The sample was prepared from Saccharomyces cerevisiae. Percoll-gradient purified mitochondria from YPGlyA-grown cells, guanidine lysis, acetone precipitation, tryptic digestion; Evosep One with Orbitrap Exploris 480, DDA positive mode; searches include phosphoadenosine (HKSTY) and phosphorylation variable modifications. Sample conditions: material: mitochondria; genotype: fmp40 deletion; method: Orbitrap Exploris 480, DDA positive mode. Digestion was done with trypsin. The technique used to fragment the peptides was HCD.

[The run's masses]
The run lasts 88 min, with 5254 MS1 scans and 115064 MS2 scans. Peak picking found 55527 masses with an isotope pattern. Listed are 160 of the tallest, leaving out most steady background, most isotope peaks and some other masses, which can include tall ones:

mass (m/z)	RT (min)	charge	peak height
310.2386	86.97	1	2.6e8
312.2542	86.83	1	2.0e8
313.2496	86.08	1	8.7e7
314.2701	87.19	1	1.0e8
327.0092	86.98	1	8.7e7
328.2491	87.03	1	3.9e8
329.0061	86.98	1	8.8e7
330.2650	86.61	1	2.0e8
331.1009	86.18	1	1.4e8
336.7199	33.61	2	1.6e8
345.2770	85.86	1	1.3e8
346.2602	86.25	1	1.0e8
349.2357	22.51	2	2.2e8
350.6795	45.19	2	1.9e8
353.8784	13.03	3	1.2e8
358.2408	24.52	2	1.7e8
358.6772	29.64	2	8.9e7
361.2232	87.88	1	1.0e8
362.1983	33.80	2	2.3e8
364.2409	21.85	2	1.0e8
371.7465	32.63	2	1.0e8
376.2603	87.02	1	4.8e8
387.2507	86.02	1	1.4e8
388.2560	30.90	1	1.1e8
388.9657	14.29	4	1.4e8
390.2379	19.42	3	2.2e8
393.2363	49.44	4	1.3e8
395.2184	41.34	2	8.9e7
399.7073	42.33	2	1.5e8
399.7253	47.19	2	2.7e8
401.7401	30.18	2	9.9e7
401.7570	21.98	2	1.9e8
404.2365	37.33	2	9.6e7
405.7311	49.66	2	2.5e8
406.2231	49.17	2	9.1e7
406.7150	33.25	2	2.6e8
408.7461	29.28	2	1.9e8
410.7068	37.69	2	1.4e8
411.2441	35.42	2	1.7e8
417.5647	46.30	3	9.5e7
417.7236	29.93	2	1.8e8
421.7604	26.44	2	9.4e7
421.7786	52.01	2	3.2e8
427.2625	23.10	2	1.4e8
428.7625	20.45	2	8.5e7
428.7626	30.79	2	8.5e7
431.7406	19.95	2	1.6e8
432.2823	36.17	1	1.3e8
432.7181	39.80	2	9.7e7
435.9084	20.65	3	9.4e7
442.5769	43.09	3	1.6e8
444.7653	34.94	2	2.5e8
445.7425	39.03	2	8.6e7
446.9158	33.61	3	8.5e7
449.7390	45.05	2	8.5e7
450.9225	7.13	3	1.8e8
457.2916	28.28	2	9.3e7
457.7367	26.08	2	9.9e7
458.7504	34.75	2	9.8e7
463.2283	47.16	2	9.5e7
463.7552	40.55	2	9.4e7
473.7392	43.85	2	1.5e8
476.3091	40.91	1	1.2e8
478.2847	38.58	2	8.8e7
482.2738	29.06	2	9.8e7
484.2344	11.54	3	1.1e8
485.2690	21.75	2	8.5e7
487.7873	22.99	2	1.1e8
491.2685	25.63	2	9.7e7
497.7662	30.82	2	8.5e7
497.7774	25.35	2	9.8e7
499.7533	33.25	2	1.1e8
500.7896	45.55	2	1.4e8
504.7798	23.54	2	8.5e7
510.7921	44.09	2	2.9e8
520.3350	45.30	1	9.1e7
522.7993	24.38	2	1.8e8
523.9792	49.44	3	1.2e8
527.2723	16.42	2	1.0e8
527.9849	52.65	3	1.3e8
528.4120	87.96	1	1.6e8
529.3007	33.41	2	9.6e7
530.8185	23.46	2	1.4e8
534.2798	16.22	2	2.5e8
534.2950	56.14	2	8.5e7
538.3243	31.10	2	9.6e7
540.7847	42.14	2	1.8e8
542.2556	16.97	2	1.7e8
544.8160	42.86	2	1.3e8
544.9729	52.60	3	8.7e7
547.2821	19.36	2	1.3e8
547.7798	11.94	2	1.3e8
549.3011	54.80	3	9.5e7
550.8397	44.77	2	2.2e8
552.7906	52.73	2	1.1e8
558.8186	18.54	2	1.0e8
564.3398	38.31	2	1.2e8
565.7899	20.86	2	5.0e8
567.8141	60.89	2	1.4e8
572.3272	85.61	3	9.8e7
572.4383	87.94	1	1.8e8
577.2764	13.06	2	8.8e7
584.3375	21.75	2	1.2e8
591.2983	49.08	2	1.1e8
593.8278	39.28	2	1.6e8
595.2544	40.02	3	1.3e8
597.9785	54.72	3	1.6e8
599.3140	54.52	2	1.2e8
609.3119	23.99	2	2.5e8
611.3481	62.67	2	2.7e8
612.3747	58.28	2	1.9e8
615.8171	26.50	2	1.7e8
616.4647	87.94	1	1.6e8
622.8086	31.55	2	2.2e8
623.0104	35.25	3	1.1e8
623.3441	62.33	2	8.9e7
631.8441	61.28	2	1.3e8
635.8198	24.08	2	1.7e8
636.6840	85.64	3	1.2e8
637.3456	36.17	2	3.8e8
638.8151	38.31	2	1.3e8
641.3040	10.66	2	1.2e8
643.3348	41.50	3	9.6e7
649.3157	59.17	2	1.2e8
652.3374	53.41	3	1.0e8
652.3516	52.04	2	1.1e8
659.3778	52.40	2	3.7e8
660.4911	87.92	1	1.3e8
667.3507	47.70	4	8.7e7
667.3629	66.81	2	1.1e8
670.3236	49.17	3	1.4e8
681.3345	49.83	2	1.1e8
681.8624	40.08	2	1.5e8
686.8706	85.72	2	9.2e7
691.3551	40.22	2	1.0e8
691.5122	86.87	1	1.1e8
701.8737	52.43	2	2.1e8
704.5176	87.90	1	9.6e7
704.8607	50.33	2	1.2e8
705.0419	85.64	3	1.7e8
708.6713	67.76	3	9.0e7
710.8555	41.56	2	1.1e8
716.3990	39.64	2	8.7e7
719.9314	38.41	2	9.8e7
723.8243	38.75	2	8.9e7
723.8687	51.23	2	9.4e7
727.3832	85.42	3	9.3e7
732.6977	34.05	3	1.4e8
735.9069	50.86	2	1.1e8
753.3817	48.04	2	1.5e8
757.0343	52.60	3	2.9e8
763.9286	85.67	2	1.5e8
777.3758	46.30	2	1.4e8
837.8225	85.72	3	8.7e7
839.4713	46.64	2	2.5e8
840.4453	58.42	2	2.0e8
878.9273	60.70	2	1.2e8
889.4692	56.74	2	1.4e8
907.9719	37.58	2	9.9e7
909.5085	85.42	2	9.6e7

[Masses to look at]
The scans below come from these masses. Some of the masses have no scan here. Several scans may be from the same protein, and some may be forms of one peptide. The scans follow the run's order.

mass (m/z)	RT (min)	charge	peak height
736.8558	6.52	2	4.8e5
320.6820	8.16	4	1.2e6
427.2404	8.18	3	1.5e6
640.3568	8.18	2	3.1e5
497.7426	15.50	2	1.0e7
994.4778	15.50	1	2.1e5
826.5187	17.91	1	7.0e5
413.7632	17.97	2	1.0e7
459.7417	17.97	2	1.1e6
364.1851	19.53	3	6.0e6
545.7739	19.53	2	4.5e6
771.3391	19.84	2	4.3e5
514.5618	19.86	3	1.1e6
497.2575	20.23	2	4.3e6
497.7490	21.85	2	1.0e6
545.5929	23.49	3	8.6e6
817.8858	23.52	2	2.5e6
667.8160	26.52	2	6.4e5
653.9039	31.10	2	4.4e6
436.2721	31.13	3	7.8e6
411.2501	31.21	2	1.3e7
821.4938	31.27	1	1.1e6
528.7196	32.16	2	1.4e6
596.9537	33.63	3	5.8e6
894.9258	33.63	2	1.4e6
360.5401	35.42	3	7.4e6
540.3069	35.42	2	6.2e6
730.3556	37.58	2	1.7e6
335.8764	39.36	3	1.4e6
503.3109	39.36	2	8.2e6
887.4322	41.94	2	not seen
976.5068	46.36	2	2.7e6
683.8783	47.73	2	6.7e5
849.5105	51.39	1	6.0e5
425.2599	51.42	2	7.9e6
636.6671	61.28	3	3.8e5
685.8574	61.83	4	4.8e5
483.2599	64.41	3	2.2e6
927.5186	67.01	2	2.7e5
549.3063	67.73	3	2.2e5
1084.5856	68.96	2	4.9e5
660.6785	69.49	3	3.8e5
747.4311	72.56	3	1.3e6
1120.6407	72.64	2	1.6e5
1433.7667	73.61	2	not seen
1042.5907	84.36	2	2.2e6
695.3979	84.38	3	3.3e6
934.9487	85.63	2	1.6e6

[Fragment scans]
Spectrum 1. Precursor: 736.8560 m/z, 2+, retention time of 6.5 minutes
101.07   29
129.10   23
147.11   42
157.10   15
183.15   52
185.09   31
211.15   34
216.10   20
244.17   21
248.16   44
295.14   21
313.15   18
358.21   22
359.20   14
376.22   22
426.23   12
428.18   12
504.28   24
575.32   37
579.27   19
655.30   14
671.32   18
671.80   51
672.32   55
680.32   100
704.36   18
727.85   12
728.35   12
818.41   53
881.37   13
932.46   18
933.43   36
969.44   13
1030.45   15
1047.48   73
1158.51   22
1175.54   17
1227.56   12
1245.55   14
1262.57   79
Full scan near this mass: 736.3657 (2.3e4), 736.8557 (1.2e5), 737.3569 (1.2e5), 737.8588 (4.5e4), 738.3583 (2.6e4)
Annotation: y(1) +K at 147.11 | y(2) +T at 248.16 | y(3) +Q at 376.22 | y(4) +Q at 504.28 | y(5) +A at 575.32 | y(6) +E at 704.36 | y(7) +N at 818.41 | y(8) +N(+0.98) at 933.43 | y(9) +N at 1047.48 | y(10) +Q at 1175.54 | y(11) +S at 1262.57 | y(12) 2+ +P at 680.32 | b(2) +LP at 211.15 | b(4) +SQ at 426.23 | b(6) +NN(+0.98) at 655.30 | b(9) +NEA at 969.44 | y(1)-H2O at 129.10 | y(3)-H2O at 358.21 | y(3)-NH3 at 359.20 | y(9)-NH3 at 1030.45 | y(10)-NH3 at 1158.51 | y(10)-H2O 2+ at 579.27 | y(11)-NH3 at 1245.55 | y(12)-H2O 2+ at 671.32 | y(12)-NH3 2+ at 671.80 | b(8)-NH3 at 881.37 | a(2) at 183.15 | p-H2O 2+ at 727.85 | p-NH3 2+ at 728.35 | internal-PS-CO at 157.10 | internal-PS at 185.09 | internal-SQ at 216.10 | internal-PSQ-H2O at 295.14 | internal-PSQ at 313.15 | imm. Q at 101.07
Top hit: LPSQNN(+0.98)NEAQQTK, probability 0.90 / LPSQN(+0.98)NNEAQQTK, probability 0.05
Source protein: Small ribosomal subunit protein uS9m (MRPS9, P38120)

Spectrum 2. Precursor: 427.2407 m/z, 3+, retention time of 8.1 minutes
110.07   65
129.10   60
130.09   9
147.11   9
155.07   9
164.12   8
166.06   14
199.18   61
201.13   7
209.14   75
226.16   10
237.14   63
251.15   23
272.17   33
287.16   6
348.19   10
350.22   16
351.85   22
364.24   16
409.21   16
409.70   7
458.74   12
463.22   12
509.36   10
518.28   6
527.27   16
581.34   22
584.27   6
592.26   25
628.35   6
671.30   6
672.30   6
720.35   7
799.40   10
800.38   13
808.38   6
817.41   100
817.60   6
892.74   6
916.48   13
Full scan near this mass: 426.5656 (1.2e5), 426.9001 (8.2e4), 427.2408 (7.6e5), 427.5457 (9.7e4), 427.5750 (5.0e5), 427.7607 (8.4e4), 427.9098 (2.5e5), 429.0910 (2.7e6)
Annotation: y(1) +K at 147.11 | y(3) +NS at 348.19 | y(4) +D at 463.22 | y(5) +E at 592.26 | y(6) +K at 720.35 | y(7) +P at 817.41 | y(7) 2+ at 409.21 | y(8) +V at 916.48 | y(8) 2+ at 458.74 | y(9) 2+ +H at 527.27 | y(9) 3+ at 351.85 | b(3) +LIH at 364.24 | y(1)-H2O at 129.10 | y(1)-NH3 at 130.09 | y(7)-H2O at 799.40 | y(7)-NH3 at 800.38 | a(2) at 199.18 | internal-HV-CO at 209.14 | internal-PK at 226.16 | internal-HV at 237.14 | internal-IH at 251.15 | internal-IHV at 350.22 | internal-PKEDN at 584.27 | imm. H at 110.07
Top hit: LIHVPKEDNSK, probability 0.99
Source protein: ATP-dependent RNA helicase MSS116, mitochondrial (MSS116, P15424)

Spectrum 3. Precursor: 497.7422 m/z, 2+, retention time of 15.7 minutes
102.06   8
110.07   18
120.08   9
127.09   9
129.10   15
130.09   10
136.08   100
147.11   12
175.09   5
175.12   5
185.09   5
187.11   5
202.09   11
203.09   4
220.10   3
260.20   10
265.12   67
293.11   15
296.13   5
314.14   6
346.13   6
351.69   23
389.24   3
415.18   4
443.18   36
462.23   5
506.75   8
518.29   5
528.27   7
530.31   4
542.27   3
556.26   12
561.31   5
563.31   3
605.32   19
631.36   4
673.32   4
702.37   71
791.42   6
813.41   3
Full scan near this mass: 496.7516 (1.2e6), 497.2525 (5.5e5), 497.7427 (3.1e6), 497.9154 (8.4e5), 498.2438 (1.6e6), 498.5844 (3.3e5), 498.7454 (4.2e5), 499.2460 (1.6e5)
Annotation: y(1) +K at 147.11 | y(2) +I at 260.20 | y(3) +E at 389.24 | y(4) +E at 518.29 | y(5) +S at 605.32 | y(6) +P at 702.37 | y(6) 2+ at 351.69 | b(2) +YE at 293.11 | y(1)-H2O at 129.10 | y(1)-NH3 at 130.09 | y(7)-H2O at 813.41 | a(2) at 265.12 | internal-PS at 185.09 | internal-EPS-H2O at 296.13 | internal-EPS at 314.14 | internal-SEE at 346.13 | internal-EPSE at 443.18 | internal-PSEEI at 556.26 | imm. E at 102.06 | imm. Y at 136.08
Top hit: YEPSEEIK, probability 0.99
Source protein: ATP-dependent RNA helicase MSS116, mitochondrial (MSS116, P15424)

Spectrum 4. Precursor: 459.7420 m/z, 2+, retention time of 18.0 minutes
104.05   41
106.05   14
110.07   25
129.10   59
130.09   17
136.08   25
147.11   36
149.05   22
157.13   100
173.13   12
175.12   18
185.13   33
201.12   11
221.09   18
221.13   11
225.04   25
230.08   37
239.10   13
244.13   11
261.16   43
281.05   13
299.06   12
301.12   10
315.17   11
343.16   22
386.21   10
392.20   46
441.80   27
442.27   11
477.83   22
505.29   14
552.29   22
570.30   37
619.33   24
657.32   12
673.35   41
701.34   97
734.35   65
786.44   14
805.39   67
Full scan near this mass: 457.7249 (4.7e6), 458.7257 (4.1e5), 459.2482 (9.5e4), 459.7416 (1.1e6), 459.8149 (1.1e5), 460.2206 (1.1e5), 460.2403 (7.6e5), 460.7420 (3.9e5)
Annotation: y(1) +K at 147.11 | y(2) +N at 261.16 | y(3) +M at 392.20 | y(4) +I at 505.29 | y(5) +N at 619.33 | y(6) +N(+0.98) at 734.35 | y(7) +A at 805.39 | b(2) +LA at 185.13 | y(1)-H2O at 129.10 | y(1)-NH3 at 130.09 | y(2)-NH3 at 244.13 | a(2) at 157.13 | internal-N(+0.98)N at 230.08 | internal-AN(+0.98)N at 301.12 | internal-N(+0.98)NI at 343.16 | imm. M at 104.05
Top hit: LAN(+0.98)NIMNK, probability 0.95
Source protein: ATP-dependent RNA helicase MSS116, mitochondrial (MSS116, P15424)

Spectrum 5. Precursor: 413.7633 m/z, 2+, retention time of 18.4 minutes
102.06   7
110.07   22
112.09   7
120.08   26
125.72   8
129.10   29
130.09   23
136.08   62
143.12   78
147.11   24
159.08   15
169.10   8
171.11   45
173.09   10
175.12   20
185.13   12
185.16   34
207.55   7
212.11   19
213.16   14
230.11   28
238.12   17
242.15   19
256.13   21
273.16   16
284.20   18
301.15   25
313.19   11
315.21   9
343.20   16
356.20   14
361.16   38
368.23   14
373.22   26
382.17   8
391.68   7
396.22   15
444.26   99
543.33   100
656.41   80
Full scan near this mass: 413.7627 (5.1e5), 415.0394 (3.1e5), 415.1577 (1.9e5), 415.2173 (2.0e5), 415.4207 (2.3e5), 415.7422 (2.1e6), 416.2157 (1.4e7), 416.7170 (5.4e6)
Annotation: y(1) +R at 175.12 | y(3) +PT at 373.22 | y(4) +A at 444.26 | y(5) +V at 543.33 | y(6) +I at 656.41 | b(2) +AV at 171.11 | b(3) +I at 284.20 | y(3)-NH3 at 356.20 | a(2) at 143.12 | internal-VI-CO at 185.16 | internal-VI at 213.16 | imm. R-NH3 at 112.09
Top hit: AVIVAPTR, probability 0.99
Source protein: ATP-dependent RNA helicase MSS116, mitochondrial (MSS116, P15424)

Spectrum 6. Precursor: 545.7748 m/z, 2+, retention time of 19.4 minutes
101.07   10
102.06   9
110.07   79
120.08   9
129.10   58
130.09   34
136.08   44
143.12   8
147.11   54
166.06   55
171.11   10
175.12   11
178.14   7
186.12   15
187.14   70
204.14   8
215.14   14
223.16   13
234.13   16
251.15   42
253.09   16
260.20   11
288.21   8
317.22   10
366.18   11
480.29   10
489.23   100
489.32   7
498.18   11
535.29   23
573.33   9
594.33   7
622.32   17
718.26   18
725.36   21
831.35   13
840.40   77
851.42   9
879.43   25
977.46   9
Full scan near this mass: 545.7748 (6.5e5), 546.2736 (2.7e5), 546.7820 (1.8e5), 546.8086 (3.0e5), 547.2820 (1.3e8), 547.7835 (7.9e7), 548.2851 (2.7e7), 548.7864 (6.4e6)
Annotation: y(1) +K at 147.11 | y(2) +L at 260.20 | y(3) +G at 317.22 | y(4) +Y at 480.29 | y(5) +N at 594.33 | y(6) +M at 725.36 | y(7) +D at 840.40 | y(8) +H at 977.46 | y(8) 2+ at 489.23 | b(2) +IH at 251.15 | b(3) +D at 366.18 | b(7) at 831.35 | y(1)-H2O at 129.10 | y(1)-NH3 at 130.09 | a(2) at 223.16 | internal-GL-CO at 143.12 | internal-GL at 171.11 | internal-HD at 253.09 | internal-HDMN at 498.18 | imm. H at 110.07 | imm. Y at 136.08
Top hit: IHDMNYGLK, probability 0.99
Source protein: ATP-dependent RNA helicase MSS116, mitochondrial (MSS116, P15424)

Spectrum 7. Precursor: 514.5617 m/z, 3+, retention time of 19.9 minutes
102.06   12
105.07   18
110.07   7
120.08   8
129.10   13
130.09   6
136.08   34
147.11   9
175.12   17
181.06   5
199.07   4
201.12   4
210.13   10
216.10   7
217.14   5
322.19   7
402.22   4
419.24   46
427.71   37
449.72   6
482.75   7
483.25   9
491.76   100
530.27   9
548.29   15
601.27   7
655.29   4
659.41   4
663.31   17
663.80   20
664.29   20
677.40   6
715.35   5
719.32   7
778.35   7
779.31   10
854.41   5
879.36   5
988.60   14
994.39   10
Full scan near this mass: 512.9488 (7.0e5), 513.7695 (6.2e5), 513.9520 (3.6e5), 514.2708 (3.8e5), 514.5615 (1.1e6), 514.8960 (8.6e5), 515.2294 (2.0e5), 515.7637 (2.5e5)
Annotation: y(1) +R at 175.12 | y(2) +F at 322.19 | y(3) +P at 419.24 | y(3) 2+ at 210.13 | y(4) +E at 548.29 | y(5) +D at 663.31 | y(6) +D at 778.35 | y(10) 2+ at 663.80 | b(2) +SQ at 216.10 | b(5) +NRD at 601.27 | b(7) +YD at 879.36 | b(8) +D at 994.39 | y(3)-NH3 at 402.22 | y(4)-H2O at 530.27 | y(10)-NH3 2+ at 655.29 | b(2)-NH3 at 199.07 | imm. E at 102.06 | imm. F at 120.08 | imm. Y at 136.08
Top hit: SQNRDYDDEPFR, probability 0.99
Source protein: ATP-dependent RNA helicase MSS116, mitochondrial (MSS116, P15424)

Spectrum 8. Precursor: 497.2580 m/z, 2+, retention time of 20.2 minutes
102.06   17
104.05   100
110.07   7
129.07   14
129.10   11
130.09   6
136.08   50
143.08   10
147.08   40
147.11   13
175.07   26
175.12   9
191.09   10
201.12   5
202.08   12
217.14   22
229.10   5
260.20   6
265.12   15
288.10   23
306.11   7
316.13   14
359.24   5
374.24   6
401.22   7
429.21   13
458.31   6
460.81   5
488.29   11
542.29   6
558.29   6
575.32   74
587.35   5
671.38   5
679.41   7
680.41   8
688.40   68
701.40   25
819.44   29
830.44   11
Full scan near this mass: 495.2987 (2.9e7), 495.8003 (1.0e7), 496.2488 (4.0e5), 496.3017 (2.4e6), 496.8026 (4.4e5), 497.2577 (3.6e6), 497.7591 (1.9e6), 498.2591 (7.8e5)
Annotation: y(1) +K at 147.11 | y(2) +I at 260.20 | y(3) +N at 374.24 | y(4) +N at 488.29 | y(5) +S at 575.32 | y(6) +L at 688.40 | y(7) +M at 819.44 | b(2) +SS at 175.07 | b(3) +M at 306.11 | y(1)-H2O at 129.10 | y(1)-NH3 at 130.09 | y(5)-NH3 at 558.29 | y(6)-NH3 at 671.38 | y(7)-H2O 2+ at 401.22 | b(3)-H2O at 288.10 | a(2) at 147.08 | internal-LS at 201.12 | internal-SN at 202.08 | internal-NN at 229.10 | internal-SNN at 316.13 | internal-LSNN at 429.21 | imm. M at 104.05
Top hit: SSMLSNNIK, probability 0.99
Source protein: Small ribosomal subunit protein uS9m (MRPS9, P38120)
Likely also present: YENEVALR (2+), giving y(1) at 175.12 | y(3) at 359.24 | y(4) at 458.31 | y(5) at 587.35 | y(6) at 701.40 | y(7) at 830.44

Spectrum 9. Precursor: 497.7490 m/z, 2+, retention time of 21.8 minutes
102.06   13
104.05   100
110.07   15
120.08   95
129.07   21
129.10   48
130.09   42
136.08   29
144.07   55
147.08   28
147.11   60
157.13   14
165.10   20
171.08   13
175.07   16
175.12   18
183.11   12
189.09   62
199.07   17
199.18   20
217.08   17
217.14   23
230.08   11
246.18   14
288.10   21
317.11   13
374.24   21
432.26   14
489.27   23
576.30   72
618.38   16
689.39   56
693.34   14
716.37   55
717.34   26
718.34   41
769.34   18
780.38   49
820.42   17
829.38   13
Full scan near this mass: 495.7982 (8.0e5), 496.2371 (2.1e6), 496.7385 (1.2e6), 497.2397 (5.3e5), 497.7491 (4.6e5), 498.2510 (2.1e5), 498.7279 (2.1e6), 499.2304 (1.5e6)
Relative to scan 8, this peptide measures about 0.98 Da heavier. The peaks in common include that scan's b(2), y(1) and y(3). Shifted by that mass: that scan's y(4) to 489.27, y(5) to 576.30, y(6) to 689.39, y(7) to 820.42.
Annotation: y(1) +K at 147.11 | y(3) +NI at 374.24 | y(4) +N(+0.98) at 489.27 | y(5) +S at 576.30 | y(6) +L at 689.39 | y(7) +M at 820.42 | b(2) +SS at 175.07 | y(1)-H2O at 129.10 | y(1)-NH3 at 130.09 | b(3)-H2O at 288.10 | a(2) at 147.08 | internal-SN(+0.98)N at 317.11 | imm. M at 104.05
Top hit: SSMLSN(+0.98)NIK, probability 0.95
Source protein: Small ribosomal subunit protein uS9m (MRPS9, P38120)

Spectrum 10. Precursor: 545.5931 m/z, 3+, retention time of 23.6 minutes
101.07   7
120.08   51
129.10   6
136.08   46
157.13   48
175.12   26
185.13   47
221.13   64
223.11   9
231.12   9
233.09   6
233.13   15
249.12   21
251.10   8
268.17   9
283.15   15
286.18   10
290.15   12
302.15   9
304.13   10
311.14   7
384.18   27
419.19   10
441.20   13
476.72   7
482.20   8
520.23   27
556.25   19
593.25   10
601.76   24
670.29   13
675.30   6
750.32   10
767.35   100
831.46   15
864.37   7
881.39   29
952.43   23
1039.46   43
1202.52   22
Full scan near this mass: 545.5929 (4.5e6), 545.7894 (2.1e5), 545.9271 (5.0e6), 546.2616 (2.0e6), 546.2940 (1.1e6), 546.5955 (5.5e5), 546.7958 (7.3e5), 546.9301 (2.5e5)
Annotation: y(1) +R at 175.12 | y(2) +D at 290.15 | y(3) +E at 419.19 | y(4) +H at 556.25 | y(5) +N at 670.29 | y(6) +P at 767.35 | y(6) 2+ at 384.18 | y(7) +N at 881.39 | y(7) 2+ at 441.20 | y(8) +A at 952.43 | y(8) 2+ at 476.72 | y(9) +S at 1039.46 | y(9) 2+ at 520.23 | y(10) +Y at 1202.52 | y(10) 2+ at 601.76 | y(11) 2+ +F at 675.30 | b(2) +LA at 185.13 | b(3) +T at 286.18 | y(6)-NH3 at 750.32 | y(7)-NH3 at 864.37 | y(10)-NH3 2+ at 593.25 | b(3)-H2O at 268.17 | a(2) at 157.13 | internal-TF-CO at 221.13 | internal-YS-CO at 223.11 | internal-TF-H2O at 231.12 | internal-YS-H2O at 233.09 | internal-TF at 249.12 | internal-YS at 251.10 | internal-FY-CO at 283.15 | internal-FY at 311.14 | imm. F at 120.08 | imm. Y at 136.08
Top hit: LATFYSANPNHEDR, probability 0.99
Source protein: Small ribosomal subunit protein uS9m (MRPS9, P38120)

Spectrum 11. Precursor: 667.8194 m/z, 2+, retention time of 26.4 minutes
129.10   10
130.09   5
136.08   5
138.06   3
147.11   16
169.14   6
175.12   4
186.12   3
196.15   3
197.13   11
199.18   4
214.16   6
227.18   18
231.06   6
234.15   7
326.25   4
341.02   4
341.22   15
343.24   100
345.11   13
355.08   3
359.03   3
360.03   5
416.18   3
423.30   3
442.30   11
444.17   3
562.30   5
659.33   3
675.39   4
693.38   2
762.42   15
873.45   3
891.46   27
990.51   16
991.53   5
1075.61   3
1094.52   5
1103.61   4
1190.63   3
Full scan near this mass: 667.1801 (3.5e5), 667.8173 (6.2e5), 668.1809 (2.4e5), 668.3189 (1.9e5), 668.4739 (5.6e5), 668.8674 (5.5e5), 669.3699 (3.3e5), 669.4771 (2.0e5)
Annotation: y(1) +R at 175.12 | y(5) at 562.30 | y(6) +L at 675.39 | y(7) +S at 762.42 | y(8) +E at 891.46 | b(2) +N(+0.98)D at 231.06 | b(3) +N at 345.11 | b(4) +V at 444.17 | y(8)-H2O at 873.45 | a(4) at 416.18
Top hit: N(+0.98)DNVESLNSSVR, probability 0.95
Source protein: Large ribosomal subunit protein mL43 (MRPL51, Q06090)

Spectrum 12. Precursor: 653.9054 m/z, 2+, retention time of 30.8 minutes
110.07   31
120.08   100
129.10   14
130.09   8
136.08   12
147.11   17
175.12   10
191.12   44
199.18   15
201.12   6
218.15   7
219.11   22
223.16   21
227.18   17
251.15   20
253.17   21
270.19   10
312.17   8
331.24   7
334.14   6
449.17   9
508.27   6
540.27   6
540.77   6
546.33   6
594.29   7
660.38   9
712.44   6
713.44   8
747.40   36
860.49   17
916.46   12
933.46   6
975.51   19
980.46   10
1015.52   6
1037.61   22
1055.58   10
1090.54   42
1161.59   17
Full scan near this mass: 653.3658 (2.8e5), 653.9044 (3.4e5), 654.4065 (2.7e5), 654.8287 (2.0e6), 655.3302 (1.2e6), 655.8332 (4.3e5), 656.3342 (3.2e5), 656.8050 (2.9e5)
Annotation: y(1) +R at 175.12 | y(7) at 713.44 | y(10) +PNI at 1037.61 | b(2) +LR at 270.19 | y(3)-NH3 at 312.17 | b(2)-NH3 at 253.17
Top hit: LRPNIVIATPGR, probability 0.90
Source protein: ATP-dependent RNA helicase MSS116, mitochondrial (MSS116, P15424)
Likely also present: FADDLSNSQLAK (2+), giving y(1) at 147.11 | b(2) at 219.11 | y(3) at 331.24 | b(3) at 334.14 | b(4) at 449.17 | y(7) at 747.40 | y(9) at 975.51 | y(10) at 1090.54

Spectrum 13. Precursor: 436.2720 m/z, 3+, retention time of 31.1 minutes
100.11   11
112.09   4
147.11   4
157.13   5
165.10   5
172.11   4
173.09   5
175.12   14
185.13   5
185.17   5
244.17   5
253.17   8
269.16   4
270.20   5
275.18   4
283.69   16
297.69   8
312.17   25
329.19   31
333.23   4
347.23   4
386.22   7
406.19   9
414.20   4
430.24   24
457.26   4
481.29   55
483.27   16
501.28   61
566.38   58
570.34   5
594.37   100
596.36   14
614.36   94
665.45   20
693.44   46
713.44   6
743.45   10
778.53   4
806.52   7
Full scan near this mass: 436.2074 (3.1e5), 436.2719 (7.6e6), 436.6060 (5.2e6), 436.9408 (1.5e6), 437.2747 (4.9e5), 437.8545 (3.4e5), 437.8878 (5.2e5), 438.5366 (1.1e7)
The same neutral mass as scan 12, in a different charge state and at about the same time. The peaks in common include scan 12's b(2), y(1) and y(7).
Annotation: y(1) +R at 175.12 | y(3) +PG at 329.19 | y(3) 2+ at 165.10 | y(4) +T at 430.24 | y(5) +A at 501.28 | y(6) +I at 614.36 | y(7) +V at 713.44 | b(2) +LR at 270.20 | b(4) +PN at 481.29 | b(5) +I at 594.37 | b(5) 2+ at 297.69 | b(6) +V at 693.44 | b(6) 2+ at 347.23 | b(7) +I at 806.52 | y(3)-NH3 at 312.17 | y(5)-H2O at 483.27 | y(6)-H2O at 596.36 | b(2)-NH3 at 253.17 | a(5) at 566.38 | a(6) at 665.45 | a(7) at 778.53 | internal-IA-CO at 157.13 | internal-AT at 173.09 | internal-IA at 185.13 | imm. R-NH3 at 112.09
Top hit: LRPNIVIATPGR, probability 0.99
Source protein: ATP-dependent RNA helicase MSS116, mitochondrial (MSS116, P15424)

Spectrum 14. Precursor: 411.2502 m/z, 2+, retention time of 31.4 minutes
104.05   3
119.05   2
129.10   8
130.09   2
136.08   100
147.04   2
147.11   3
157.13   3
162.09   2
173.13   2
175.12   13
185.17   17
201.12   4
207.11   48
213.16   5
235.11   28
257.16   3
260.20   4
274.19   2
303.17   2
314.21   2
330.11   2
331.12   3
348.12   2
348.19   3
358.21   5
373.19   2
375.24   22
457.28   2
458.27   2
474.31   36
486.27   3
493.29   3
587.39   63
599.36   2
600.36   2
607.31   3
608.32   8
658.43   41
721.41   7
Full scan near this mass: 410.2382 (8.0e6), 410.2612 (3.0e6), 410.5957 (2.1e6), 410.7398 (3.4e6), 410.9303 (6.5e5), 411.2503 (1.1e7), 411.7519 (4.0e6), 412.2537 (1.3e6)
Annotation: y(1) +R at 175.12 | y(2) +V at 274.19 | y(3) +T at 375.24 | y(4) +V at 474.31 | y(5) +L at 587.39 | y(6) +A at 658.43 | b(2) +YA at 235.11 | b(3) +L at 348.19 | y(2)-NH3 at 257.16 | y(3)-NH3 at 358.21 | y(4)-NH3 at 457.28 | a(2) at 207.11 | internal-VT-CO at 173.13 | internal-LV-CO at 185.17 | internal-VT at 201.12 | internal-LV at 213.16 | internal-LVT at 314.21 | imm. Y at 136.08
Top hit: YALVTVR, probability 0.99
Source protein: Large ribosomal subunit protein uL4m (YML6, P51998)

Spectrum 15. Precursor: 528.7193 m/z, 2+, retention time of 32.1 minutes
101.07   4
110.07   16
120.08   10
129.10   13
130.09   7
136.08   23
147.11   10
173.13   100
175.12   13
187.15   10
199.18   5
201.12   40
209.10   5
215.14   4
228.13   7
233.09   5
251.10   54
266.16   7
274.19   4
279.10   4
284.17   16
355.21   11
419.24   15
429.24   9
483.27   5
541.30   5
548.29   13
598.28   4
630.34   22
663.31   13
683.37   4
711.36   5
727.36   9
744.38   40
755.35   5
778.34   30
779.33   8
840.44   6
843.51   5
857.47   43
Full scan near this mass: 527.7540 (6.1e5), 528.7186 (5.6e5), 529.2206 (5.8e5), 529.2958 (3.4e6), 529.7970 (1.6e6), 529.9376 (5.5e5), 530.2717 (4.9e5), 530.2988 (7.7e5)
Relative to scan 7, this peptide measures about 485.24 Da lighter. Shared peaks include scan 7's y(1), y(3), y(4), y(5) and y(6).
Annotation: y(1) +R at 175.12 | y(3) +PF at 419.24 | y(4) +E at 548.29 | y(5) +D at 663.31 | y(6) +D at 778.34 | b(2) +DY at 279.10 | a(2) at 251.10 | imm. F at 120.08 | imm. Y at 136.08
Top hit: DYDDEPFR, probability 0.99
Source protein: ATP-dependent RNA helicase MSS116, mitochondrial (MSS116, P15424)

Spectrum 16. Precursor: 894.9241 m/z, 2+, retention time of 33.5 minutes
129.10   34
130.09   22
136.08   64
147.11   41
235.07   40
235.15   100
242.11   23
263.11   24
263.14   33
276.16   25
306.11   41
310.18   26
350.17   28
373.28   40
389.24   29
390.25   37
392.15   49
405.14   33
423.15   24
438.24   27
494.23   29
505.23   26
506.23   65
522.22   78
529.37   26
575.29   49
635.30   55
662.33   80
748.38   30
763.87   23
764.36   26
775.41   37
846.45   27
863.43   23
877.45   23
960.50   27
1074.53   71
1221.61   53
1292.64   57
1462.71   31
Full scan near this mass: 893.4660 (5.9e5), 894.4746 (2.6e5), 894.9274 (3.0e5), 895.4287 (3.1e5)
Annotation: y(1) +K at 147.11 | y(2) +Y at 310.18 | y(3) +Q at 438.24 | y(4) +H at 575.29 | y(5) +S at 662.33 | y(6) +L at 775.41 | y(7) +A at 846.45 | y(8) +N at 960.50 | y(9) +N at 1074.53 | y(10) +F at 1221.61 | y(11) +A at 1292.64 | y(13) 2+ +SM(+15.99) at 763.87 | b(2) +VY at 263.14 | b(3) +S at 350.17 | y(1)-H2O at 129.10 | y(1)-NH3 at 130.09 | y(13)-CH4SO at 1462.71 | a(2) at 235.15 | internal-SM(+15.99) at 235.07 | internal-SM(+15.99)A at 306.11 | imm. Y at 136.08
Top hit: VYSM(+15.99)AFNNALSHQYK, probability 0.99
Source protein: Large ribosomal subunit protein uL4m (YML6, P51998)

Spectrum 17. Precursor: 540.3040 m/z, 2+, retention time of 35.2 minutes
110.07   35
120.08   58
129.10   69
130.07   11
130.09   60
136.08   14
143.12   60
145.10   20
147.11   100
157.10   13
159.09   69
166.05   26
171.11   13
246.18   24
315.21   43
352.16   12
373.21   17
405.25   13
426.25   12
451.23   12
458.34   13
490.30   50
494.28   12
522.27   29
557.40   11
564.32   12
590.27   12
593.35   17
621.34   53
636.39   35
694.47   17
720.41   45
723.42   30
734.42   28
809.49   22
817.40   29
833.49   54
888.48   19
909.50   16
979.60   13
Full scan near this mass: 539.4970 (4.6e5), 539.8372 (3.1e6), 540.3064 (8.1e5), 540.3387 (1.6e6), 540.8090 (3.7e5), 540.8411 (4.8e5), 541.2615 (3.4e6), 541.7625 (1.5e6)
Annotation: y(1) +K at 147.11 | y(4) +HAA at 426.25 | y(6) +PL at 636.39 | y(7) +S at 723.42 | y(8) +W at 909.50 | b(2) +GI at 171.11 | y(1)-H2O at 129.10 | y(1)-NH3 at 130.09 | a(2) at 143.12 | imm. H at 110.07 | imm. W at 159.09
Top hit: GIWSPLHAAK, probability 0.99
Source protein: Large ribosomal subunit protein mL43 (MRPL51, Q06090)

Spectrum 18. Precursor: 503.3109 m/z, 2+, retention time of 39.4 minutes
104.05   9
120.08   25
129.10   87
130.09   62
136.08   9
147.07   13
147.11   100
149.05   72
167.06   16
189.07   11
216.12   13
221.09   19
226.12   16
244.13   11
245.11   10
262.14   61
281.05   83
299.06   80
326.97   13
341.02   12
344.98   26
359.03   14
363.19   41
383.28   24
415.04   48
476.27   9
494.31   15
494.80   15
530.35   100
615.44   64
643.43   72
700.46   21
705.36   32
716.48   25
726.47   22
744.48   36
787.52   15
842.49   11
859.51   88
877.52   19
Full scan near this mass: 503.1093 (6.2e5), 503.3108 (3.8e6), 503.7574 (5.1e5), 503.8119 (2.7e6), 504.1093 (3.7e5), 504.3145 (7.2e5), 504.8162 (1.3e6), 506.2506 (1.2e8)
Annotation: y(1) +K at 147.11 | y(2) +D at 262.14 | y(3) +T at 363.19 | y(4) +I at 476.27 | b(3) +RLL at 383.28 | b(4) +F at 530.35 | b(5) +I at 643.43 | b(6) +T at 744.48 | b(7) +D at 859.51 | y(1)-H2O at 129.10 | y(1)-NH3 at 130.09 | y(2)-H2O at 244.13 | y(2)-NH3 at 245.11 | b(6)-H2O at 726.47 | b(7)-NH3 at 842.49 | a(5) at 615.44 | a(6) at 716.48 | p-H2O 2+ at 494.31 | imm. F at 120.08
Top hit: RLLFITDK, probability 0.99
Source protein: Large ribosomal subunit protein uL4m (YML6, P51998)

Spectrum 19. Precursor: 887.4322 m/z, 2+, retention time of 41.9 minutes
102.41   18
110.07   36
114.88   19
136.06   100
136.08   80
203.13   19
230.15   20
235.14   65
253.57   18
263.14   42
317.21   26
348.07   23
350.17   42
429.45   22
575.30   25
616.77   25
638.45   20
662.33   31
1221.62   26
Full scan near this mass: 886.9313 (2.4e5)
Annotation: y(4) at 575.30 | y(5) +S at 662.33 | y(10) at 1221.62 | b(2) +VY at 263.14 | b(3) +S at 350.17 | a(2) at 235.14 | imm. H at 110.07 | imm. Y at 136.08
Top hit: VYSMAFNNALSHQYK selected as M+1, probability 0.90
Source protein: Large ribosomal subunit protein uL4m (YML6, P51998)

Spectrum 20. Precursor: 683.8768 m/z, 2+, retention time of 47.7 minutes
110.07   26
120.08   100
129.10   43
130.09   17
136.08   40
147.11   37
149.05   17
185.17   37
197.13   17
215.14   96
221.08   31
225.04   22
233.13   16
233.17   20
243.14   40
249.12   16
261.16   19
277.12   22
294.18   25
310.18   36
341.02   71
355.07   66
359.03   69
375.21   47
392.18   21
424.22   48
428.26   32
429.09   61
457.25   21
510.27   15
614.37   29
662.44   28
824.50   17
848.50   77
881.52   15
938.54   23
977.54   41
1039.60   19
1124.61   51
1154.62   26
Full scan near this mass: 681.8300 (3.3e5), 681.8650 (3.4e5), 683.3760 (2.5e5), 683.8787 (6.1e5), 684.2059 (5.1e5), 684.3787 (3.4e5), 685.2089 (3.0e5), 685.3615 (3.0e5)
Annotation: y(1) +K at 147.11 | y(5) at 662.44 | y(7) +GE at 848.50 | y(8) +E at 977.54 | y(9) +F at 1124.61 | b(2) +EI at 243.14 | y(1)-H2O at 129.10 | y(1)-NH3 at 130.09 | a(2) at 215.14 | imm. F at 120.08
Top hit: EIFEGEVIFRK, probability 0.98
Source protein: Large ribosomal subunit protein uL4m (YML6, P51998)

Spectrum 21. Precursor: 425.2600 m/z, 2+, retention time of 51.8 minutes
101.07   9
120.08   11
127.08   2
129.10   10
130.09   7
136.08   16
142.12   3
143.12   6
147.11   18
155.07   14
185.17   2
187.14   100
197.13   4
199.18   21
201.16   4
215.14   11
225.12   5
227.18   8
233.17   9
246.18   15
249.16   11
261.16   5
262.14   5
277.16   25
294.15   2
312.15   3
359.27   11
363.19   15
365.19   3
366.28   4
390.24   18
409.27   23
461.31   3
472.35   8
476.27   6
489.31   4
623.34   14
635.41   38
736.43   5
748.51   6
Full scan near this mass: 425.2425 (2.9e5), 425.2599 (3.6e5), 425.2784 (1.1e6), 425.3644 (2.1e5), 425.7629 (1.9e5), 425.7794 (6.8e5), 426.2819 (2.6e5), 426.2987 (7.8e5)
Relative to scan 18, the neutral mass is about 156.10 Da lighter. The peaks in common include that scan's y(1), y(2), y(3) and y(4). Moved by the same mass: that scan's b(3) to 227.18 (b(2) here).
Annotation: y(1) +K at 147.11 | y(2) +D at 262.14 | y(3) +T at 363.19 | y(4) +I at 476.27 | y(5) +F at 623.34 | y(6) +L at 736.43 | b(2) +LL at 227.18 | y(1)-H2O at 129.10 | y(1)-NH3 at 130.09 | a(2) at 199.18 | imm. F at 120.08
Top hit: LLFITDK, probability 0.99
Source protein: Large ribosomal subunit protein uL4m (YML6, P51998)
Likely also present: TLYLLVK (2+), giving b(2) at 215.14 | y(2) at 246.18 | y(3) at 359.27 | y(4) at 472.35 | y(5) at 635.41 | y(6) at 748.51

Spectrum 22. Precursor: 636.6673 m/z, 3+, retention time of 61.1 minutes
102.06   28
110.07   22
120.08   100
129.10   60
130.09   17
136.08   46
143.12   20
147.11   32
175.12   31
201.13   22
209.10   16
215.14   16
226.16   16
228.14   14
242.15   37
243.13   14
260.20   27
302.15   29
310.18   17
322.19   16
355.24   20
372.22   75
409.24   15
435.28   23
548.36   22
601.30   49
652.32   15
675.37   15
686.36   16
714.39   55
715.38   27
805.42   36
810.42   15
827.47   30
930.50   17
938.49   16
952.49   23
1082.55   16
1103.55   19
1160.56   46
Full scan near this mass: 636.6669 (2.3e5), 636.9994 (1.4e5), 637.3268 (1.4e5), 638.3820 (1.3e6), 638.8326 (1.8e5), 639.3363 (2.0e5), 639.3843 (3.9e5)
Annotation: y(1) +K at 147.11 | y(3) +PQ at 372.22 | y(5) +ND at 601.30 | y(6) +L at 714.39 | y(7) +I at 827.47 | y(9) +FE at 1103.55 | y(11) 2+ +EA at 652.32 | b(7) at 805.42 | b(8) +F at 952.49 | y(1)-H2O at 129.10 | y(1)-NH3 at 130.09 | y(8)-H2O at 938.49 | internal-IS at 201.13 | internal-EI-CO at 215.14 | internal-LN at 228.14 | internal-EI at 243.13 | imm. E at 102.06 | imm. F at 120.08
Top hit: FKEISEAFEILNDPQK, probability 0.99
Source protein: Protein SIS1 (SIS1, P25294)

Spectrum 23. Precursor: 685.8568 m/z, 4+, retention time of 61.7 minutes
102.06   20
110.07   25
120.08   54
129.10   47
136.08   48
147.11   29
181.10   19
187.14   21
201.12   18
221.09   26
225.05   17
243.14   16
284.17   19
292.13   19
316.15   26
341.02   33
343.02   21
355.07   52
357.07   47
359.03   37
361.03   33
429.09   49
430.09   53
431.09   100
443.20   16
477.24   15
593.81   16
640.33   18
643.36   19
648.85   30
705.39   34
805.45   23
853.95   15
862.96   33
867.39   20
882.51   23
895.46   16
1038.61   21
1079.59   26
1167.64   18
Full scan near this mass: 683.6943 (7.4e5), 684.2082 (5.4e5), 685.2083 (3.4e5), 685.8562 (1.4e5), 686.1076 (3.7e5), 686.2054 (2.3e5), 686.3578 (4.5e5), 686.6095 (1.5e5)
Annotation: y(1) +K at 147.11 | y(2) +H at 284.17 | y(7) at 882.51 | y(9) +GV at 1038.61 | y(10) +E at 1167.64 | y(11) 2+ +E at 648.85 | y(12) 2+ +L at 705.39 | y(14) 2+ +SL at 805.45 | y(15) 2+ +D at 862.96 | y(1)-H2O at 129.10 | y(11)-NH3 2+ at 640.33 | y(15)-H2O 2+ at 853.95 | b(8)-H2O 2+ at 443.20 | a(1) at 102.06 | internal-LDS at 316.15 | imm. H at 110.07
Top hit: EDNSKEVTLDSLLEEGVLDKEIHK, probability 0.90
Source protein: ATP-dependent RNA helicase MSS116, mitochondrial (MSS116, P15424)

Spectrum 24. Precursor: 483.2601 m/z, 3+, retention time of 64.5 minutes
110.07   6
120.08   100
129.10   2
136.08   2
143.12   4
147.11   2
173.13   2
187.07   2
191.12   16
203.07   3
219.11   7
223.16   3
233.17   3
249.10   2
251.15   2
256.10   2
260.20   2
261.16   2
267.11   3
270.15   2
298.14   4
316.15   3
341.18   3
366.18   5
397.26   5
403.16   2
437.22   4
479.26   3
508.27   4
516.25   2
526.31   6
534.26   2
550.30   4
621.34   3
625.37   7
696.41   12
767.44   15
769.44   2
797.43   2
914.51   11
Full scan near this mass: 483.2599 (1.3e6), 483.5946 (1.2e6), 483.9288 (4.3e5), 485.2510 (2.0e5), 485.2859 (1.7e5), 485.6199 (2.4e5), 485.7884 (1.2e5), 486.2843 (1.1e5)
Annotation: y(1) +K at 147.11 | y(2) +I at 260.20 | y(3) +H at 397.26 | y(4) +E at 526.31 | y(5) +V at 625.37 | y(6) +A at 696.41 | y(7) +A at 767.44 | y(8) +F at 914.51 | b(2) +FA at 219.11 | b(5) +N(+0.98)SI at 534.26 | y(1)-H2O at 129.10 | b(4)-H2O at 403.16 | b(5)-H2O at 516.25 | a(2) at 191.12 | internal-AN(+0.98) at 187.07 | internal-N(+0.98)S at 203.07 | internal-HI-CO at 223.16 | internal-IF-CO at 233.17 | internal-EH-H2O at 249.10 | internal-HI at 251.15 | internal-IF at 261.16 | internal-EH at 267.11 | internal-N(+0.98)SI-H2O at 298.14 | internal-N(+0.98)SI at 316.15 | internal-VEH at 366.18 | internal-AVEH at 437.22 | internal-VEHI at 479.26 | imm. H at 110.07 | imm. F at 120.08
Top hit: FAN(+0.98)SIFAAVEHIK, probability 0.95
Source protein: ATP-dependent RNA helicase MSS116, mitochondrial (MSS116, P15424)

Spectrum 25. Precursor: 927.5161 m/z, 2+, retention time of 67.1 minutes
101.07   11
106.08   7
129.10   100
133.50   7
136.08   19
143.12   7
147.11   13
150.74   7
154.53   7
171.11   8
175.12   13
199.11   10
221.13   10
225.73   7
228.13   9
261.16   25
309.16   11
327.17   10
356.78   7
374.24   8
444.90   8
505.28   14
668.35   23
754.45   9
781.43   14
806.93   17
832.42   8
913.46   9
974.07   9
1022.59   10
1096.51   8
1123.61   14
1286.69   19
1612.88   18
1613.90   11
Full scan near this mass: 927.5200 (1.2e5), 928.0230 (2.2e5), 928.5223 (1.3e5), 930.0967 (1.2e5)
Annotation: y(1) +K at 147.11 | y(2) +N at 261.16 | y(3) +L at 374.24 | y(4) +M at 505.28 | y(5) +Y at 668.35 | y(6) +L at 781.43 | y(8) +QL at 1022.59 | y(9) +T at 1123.61 | y(10) +Y at 1286.69 | y(13) 2+ +PTQ at 806.93 | y(1)-H2O at 129.10 | internal-PTQ-H2O at 309.16 | internal-PTQ at 327.17 | imm. Q at 101.07 | imm. Y at 136.08
Top hit: LKPTQYTQLLYMLNK, probability 0.99
Source protein: Small ribosomal subunit protein uS9m (MRPS9, P38120)

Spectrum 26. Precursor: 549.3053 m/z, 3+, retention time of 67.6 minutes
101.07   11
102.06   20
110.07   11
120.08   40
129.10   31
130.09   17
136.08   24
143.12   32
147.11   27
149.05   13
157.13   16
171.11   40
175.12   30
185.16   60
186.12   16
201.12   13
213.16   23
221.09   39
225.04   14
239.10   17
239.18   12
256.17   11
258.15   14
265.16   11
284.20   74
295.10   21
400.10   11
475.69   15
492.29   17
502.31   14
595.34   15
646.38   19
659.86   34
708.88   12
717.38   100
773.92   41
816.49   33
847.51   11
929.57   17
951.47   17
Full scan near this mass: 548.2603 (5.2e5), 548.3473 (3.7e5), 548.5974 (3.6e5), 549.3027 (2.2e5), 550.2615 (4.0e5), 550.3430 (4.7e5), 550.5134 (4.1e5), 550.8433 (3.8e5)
Annotation: y(1) +R at 175.12 | y(4) +IGF at 492.29 | y(7) +LLE at 847.51 | y(8) 2+ +R at 502.31 | y(10) 2+ +AD at 595.34 | y(11) 2+ +E at 659.86 | y(12) 2+ +D at 717.38 | y(13) 2+ +L at 773.92 | b(2) +VL at 213.16 | a(2) at 185.16 | imm. E at 102.06 | imm. F at 120.08
Top hit: VLDEADRLLEIGFR, probability 0.99
Source protein: ATP-dependent RNA helicase MSS116, mitochondrial (MSS116, P15424)

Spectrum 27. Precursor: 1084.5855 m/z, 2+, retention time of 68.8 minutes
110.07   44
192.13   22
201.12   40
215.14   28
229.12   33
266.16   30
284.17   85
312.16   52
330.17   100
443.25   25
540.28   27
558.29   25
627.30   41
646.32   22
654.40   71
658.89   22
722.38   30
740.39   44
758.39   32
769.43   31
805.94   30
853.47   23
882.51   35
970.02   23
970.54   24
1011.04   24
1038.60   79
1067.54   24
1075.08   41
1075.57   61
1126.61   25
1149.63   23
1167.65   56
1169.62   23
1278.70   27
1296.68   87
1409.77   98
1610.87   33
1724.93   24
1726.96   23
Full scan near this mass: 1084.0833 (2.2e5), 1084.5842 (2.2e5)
Annotation: y(2) +HK at 284.17 | y(5) +KEI at 654.40 | y(6) +D at 769.43 | y(7) +L at 882.51 | y(9) +GV at 1038.60 | y(10) +E at 1167.65 | y(11) +E at 1296.68 | y(12) +L at 1409.77 | y(15) +DSL at 1724.93 | y(17) 2+ +TL at 970.02 | b(2) +EV at 229.12 | b(3) +T at 330.17 | b(4) +L at 443.25 | b(5) +D at 558.29 | b(7) +SL at 758.39 | b(18) 2+ at 1011.04 | y(2)-H2O at 266.16 | y(10)-H2O at 1149.63 | y(11)-H2O at 1278.70 | b(3)-H2O at 312.16 | b(5)-H2O at 540.28 | b(6)-H2O at 627.30 | b(7)-H2O at 740.39 | b(8)-H2O at 853.47 | a(2) at 201.12 | p-H2O 2+ at 1075.08 | p-NH3 2+ at 1075.57 | internal-TL at 215.14 | imm. H at 110.07
Top hit: EVTLDSLLEEGVLDKEIHK selected as M+1, probability 0.99
Source protein: ATP-dependent RNA helicase MSS116, mitochondrial (MSS116, P15424)

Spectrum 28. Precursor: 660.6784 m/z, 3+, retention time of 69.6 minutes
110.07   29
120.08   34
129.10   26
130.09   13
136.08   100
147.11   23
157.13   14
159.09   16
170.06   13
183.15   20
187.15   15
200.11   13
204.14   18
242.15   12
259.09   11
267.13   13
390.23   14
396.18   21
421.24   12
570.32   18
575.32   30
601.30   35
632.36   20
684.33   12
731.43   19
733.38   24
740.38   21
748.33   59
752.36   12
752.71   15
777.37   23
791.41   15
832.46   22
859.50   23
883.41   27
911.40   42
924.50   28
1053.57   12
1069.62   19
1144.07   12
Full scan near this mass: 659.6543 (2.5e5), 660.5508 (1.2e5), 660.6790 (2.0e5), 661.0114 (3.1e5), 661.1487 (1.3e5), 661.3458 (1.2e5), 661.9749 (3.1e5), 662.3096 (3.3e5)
Annotation: y(1) +K at 147.11 | y(2) +G at 204.14 | y(4) +SV at 390.23 | y(6) +IE at 632.36 | y(7) +V at 731.43 | y(8) +Q at 859.50 | y(10) +PL at 1069.62 | b(5) at 601.30 | b(6) +M(+15.99) at 748.33 | b(7) +Y at 911.40 | y(1)-H2O at 129.10 | y(1)-NH3 at 130.09 | y(8)-H2O 2+ at 421.24 | a(7) at 883.41 | imm. Y at 136.08
Top hit: DRESIM(+15.99)YPLQVIESVGK, probability 0.99
Source protein: Small ribosomal subunit protein uS9m (MRPS9, P38120)

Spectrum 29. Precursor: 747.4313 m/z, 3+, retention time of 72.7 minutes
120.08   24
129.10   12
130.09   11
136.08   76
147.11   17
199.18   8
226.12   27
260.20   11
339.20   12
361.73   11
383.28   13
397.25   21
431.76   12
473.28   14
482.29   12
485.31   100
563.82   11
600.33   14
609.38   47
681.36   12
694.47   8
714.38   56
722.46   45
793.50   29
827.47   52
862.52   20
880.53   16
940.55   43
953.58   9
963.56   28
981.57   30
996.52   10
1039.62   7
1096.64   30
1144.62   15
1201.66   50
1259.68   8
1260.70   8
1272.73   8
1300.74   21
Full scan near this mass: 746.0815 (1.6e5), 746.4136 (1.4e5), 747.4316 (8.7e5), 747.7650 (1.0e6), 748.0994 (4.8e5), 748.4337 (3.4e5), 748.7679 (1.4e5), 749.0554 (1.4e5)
Annotation: y(1) +K at 147.11 | y(2) +L at 260.20 | y(4) +PQ at 485.31 | y(5) +D at 600.33 | y(6) +N at 714.38 | y(7) +L at 827.47 | y(8) +L at 940.55 | y(9) +V at 1039.62 | y(10) +G at 1096.64 | b(3) +RIL at 383.28 | b(5) +PE at 609.38 | b(6) +I at 722.46 | b(6) 2+ at 361.73 | b(7) +A at 793.50 | b(7) 2+ at 397.25 | b(8) +S at 880.53 | b(9) +T at 981.57 | b(10) +Y at 1144.62 | b(11) +G at 1201.66 | b(12) +V at 1300.74 | y(1)-H2O at 129.10 | y(1)-NH3 at 130.09 | b(8)-H2O at 862.52 | b(8)-H2O 2+ at 431.76 | b(9)-H2O at 963.56 | b(9)-H2O 2+ at 482.29 | b(10)-H2O 2+ at 563.82 | a(6) at 694.47 | a(9) at 953.58 | a(12) at 1272.73 | internal-PQ at 226.12 | internal-PQL at 339.20 | imm. Y at 136.08
Top hit: RILPEIASTYGVLLNDPQLK, probability 0.99
Source protein: ATP-dependent RNA helicase MSS116, mitochondrial (MSS116, P15424)

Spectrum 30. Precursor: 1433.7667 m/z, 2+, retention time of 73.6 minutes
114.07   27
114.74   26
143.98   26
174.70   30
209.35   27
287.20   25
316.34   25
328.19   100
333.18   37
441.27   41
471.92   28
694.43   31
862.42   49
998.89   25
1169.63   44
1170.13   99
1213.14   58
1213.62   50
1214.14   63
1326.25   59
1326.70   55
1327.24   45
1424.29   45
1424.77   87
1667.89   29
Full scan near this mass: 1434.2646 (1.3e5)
Annotation: y(3) +EGK at 333.18 | y(21) 2+ at 1169.63 | y(22) 2+ +S at 1213.14 | b(3) +VDL at 328.19 | b(4) +I at 441.27 | p-NH3 2+ at 1424.77 | y(21) 2+ isotope at 1170.13
Top hit: VDLISPTPELDLNRLDLVNTNTVEGK selected as M+1, probability 0.45 / VDLISPTPELDLN(+0.98)RLDLVNTNTVEGK, probability 0.05
Source protein: Large ribosomal subunit protein uL4m (YML6, P51998), if the peptide is right

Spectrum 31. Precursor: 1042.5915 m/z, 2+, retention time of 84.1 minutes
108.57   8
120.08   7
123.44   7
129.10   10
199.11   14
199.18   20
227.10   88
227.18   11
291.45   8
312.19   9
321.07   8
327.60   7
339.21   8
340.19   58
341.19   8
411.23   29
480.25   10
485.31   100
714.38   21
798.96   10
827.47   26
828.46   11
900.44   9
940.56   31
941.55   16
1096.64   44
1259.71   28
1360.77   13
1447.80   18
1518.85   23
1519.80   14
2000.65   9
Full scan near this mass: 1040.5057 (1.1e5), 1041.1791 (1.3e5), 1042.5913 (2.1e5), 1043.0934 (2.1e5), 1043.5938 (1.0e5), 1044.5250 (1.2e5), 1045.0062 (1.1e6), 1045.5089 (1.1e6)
Compared with scan 29, the neutral mass is about 156.10 Da lighter. The peaks in common include scan 29's y(4), y(6), y(7), y(8) and y(10). Moved by the same mass: that scan's b(3) to 227.18 (b(2) here).
Annotation: y(4) at 485.31 | y(6) +ND at 714.38 | y(7) +L at 827.47 | y(8) +L at 940.56 | y(10) +GV at 1096.64 | y(11) +Y at 1259.71 | y(12) +T at 1360.77 | y(13) +S at 1447.80 | y(14) +A at 1518.85 | b(2) +IL at 227.18 | y(1)-H2O at 129.10 | a(2) at 199.18 | internal-PE-CO at 199.11 | internal-PE at 227.10 | internal-PQL at 339.21 | internal-LPE at 340.19 | internal-PEIA at 411.23
Top hit: ILPEIASTYGVLLNDPQLK, probability 0.99
Source protein: ATP-dependent RNA helicase MSS116, mitochondrial (MSS116, P15424)

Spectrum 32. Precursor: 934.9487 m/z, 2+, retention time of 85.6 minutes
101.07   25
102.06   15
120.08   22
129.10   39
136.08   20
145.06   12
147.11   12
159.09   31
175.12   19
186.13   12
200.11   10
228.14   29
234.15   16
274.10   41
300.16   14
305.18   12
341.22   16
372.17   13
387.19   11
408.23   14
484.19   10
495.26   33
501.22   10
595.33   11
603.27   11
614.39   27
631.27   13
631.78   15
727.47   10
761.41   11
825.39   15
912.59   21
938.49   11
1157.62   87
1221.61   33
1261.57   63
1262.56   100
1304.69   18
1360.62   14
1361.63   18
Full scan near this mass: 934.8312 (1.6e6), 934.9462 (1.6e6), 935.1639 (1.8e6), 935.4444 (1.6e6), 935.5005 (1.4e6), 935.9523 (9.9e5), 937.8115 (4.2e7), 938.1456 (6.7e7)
Annotation: y(1) +R at 175.12 | y(6) at 825.39 | y(7) +I at 938.49 | y(9) +PW at 1221.61 | b(3) +WGQ at 372.17 | b(4) +E at 501.22 | y(9)-CH4SO at 1157.62 | y(10)-CH4SO at 1304.69 | b(4)-NH3 at 484.19 | imm. Q at 101.07 | imm. E at 102.06 | imm. F at 120.08 | imm. W at 159.09
Top hit: WGQEFPWIQFEVM(+15.99)R, probability 0.90
Source protein: Large ribosomal subunit protein mL43 (MRPL51, Q06090)

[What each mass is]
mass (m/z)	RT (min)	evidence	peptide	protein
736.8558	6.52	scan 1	LPSQNN(+0.98)NEAQQTK (site uncertain)	MRPS9
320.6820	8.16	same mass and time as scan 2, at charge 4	LIHVPKEDNSK	MSS116
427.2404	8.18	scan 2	LIHVPKEDNSK	MSS116
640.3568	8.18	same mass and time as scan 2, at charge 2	LIHVPKEDNSK	MSS116
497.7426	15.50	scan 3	YEPSEEIK	MSS116
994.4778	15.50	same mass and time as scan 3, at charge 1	YEPSEEIK	MSS116
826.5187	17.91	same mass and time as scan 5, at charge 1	AVIVAPTR	MSS116
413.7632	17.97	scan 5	AVIVAPTR	MSS116
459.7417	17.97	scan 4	LAN(+0.98)NIMNK	MSS116
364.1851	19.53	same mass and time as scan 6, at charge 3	IHDMNYGLK	MSS116
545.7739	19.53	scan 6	IHDMNYGLK	MSS116
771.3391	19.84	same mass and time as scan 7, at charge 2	SQNRDYDDEPFR	MSS116
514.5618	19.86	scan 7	SQNRDYDDEPFR	MSS116
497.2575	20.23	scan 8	SSMLSNNIK	MRPS9
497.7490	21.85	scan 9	SSMLSN(+0.98)NIK	MRPS9
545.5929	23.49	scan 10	LATFYSANPNHEDR	MRPS9
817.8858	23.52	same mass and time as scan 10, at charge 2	LATFYSANPNHEDR	MRPS9
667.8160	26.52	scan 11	N(+0.98)DNVESLNSSVR	MRPL51
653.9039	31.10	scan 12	LRPNIVIATPGR	MSS116
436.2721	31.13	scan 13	LRPNIVIATPGR	MSS116
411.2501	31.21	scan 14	YALVTVR	YML6
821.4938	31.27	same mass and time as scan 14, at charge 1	YALVTVR	YML6
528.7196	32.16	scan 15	DYDDEPFR	MSS116
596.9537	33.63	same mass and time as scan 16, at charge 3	VYSM(+15.99)AFNNALSHQYK	YML6
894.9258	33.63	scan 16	VYSM(+15.99)AFNNALSHQYK	YML6
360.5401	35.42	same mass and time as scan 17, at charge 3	GIWSPLHAAK	MRPL51
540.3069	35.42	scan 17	GIWSPLHAAK	MRPL51
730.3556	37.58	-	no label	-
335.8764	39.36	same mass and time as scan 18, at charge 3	RLLFITDK	YML6
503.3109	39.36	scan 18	RLLFITDK	YML6
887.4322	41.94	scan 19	VYSMAFNNALSHQYK selected as M+1	YML6
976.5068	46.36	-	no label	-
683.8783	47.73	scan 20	EIFEGEVIFRK	YML6
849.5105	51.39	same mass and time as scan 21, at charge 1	LLFITDK	YML6
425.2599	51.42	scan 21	LLFITDK	YML6
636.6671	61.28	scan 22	FKEISEAFEILNDPQK	SIS1
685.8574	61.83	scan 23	EDNSKEVTLDSLLEEGVLDKEIHK	MSS116
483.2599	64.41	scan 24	FAN(+0.98)SIFAAVEHIK	MSS116
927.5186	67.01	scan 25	LKPTQYTQLLYMLNK	MRPS9
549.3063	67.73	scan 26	VLDEADRLLEIGFR	MSS116
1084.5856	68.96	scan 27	EVTLDSLLEEGVLDKEIHK selected as M+1	MSS116
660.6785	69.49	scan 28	DRESIM(+15.99)YPLQVIESVGK	MRPS9
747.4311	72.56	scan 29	RILPEIASTYGVLLNDPQLK	MSS116
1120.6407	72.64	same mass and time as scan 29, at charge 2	RILPEIASTYGVLLNDPQLK	MSS116
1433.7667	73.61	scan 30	VDLISPTPELDLNRLDLVNTNTVEGK selected as M+1 (only a guess)	YML6, if the peptide is right
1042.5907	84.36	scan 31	ILPEIASTYGVLLNDPQLK	MSS116
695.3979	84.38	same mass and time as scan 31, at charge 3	ILPEIASTYGVLLNDPQLK	MSS116
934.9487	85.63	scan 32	WGQEFPWIQFEVM(+15.99)R	MRPL51

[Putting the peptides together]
- Scans 1, 8, 9, 10, 25 and 28: 5 peptides of Small ribosomal subunit protein uS9m (MRPS9, P38120). These scans cover residues 41-54, 68-80, 98-112, 136-144 and 192-208 of its 278 residues.
- Scans 2, 3, 4, 5, 6, 7, 12, 13, 15, 23, 24, 26, 27, 29 and 31: 14 peptides of ATP-dependent RNA helicase MSS116, mitochondrial (MSS116, P15424). These scans cover residues 90-119, 183-190, 203-211, 234-245, 265-278, 315-322, 352-364, 505-512, 550-569 and 627-638 of its 664 residues.
- Scans 11, 17 and 32: 3 peptides of Large ribosomal subunit protein mL43 (MRPL51, Q06090). These scans cover residues 52-65 and 115-136 of its 140 residues.
- Scans 14, 16, 18, 19, 20 and 21: 5 peptides of Large ribosomal subunit protein uL4m (YML6, P51998). These scans cover residues 41-47, 147-161, 199-209 and 220-227 of its 286 residues. Scan 30 may belong here too.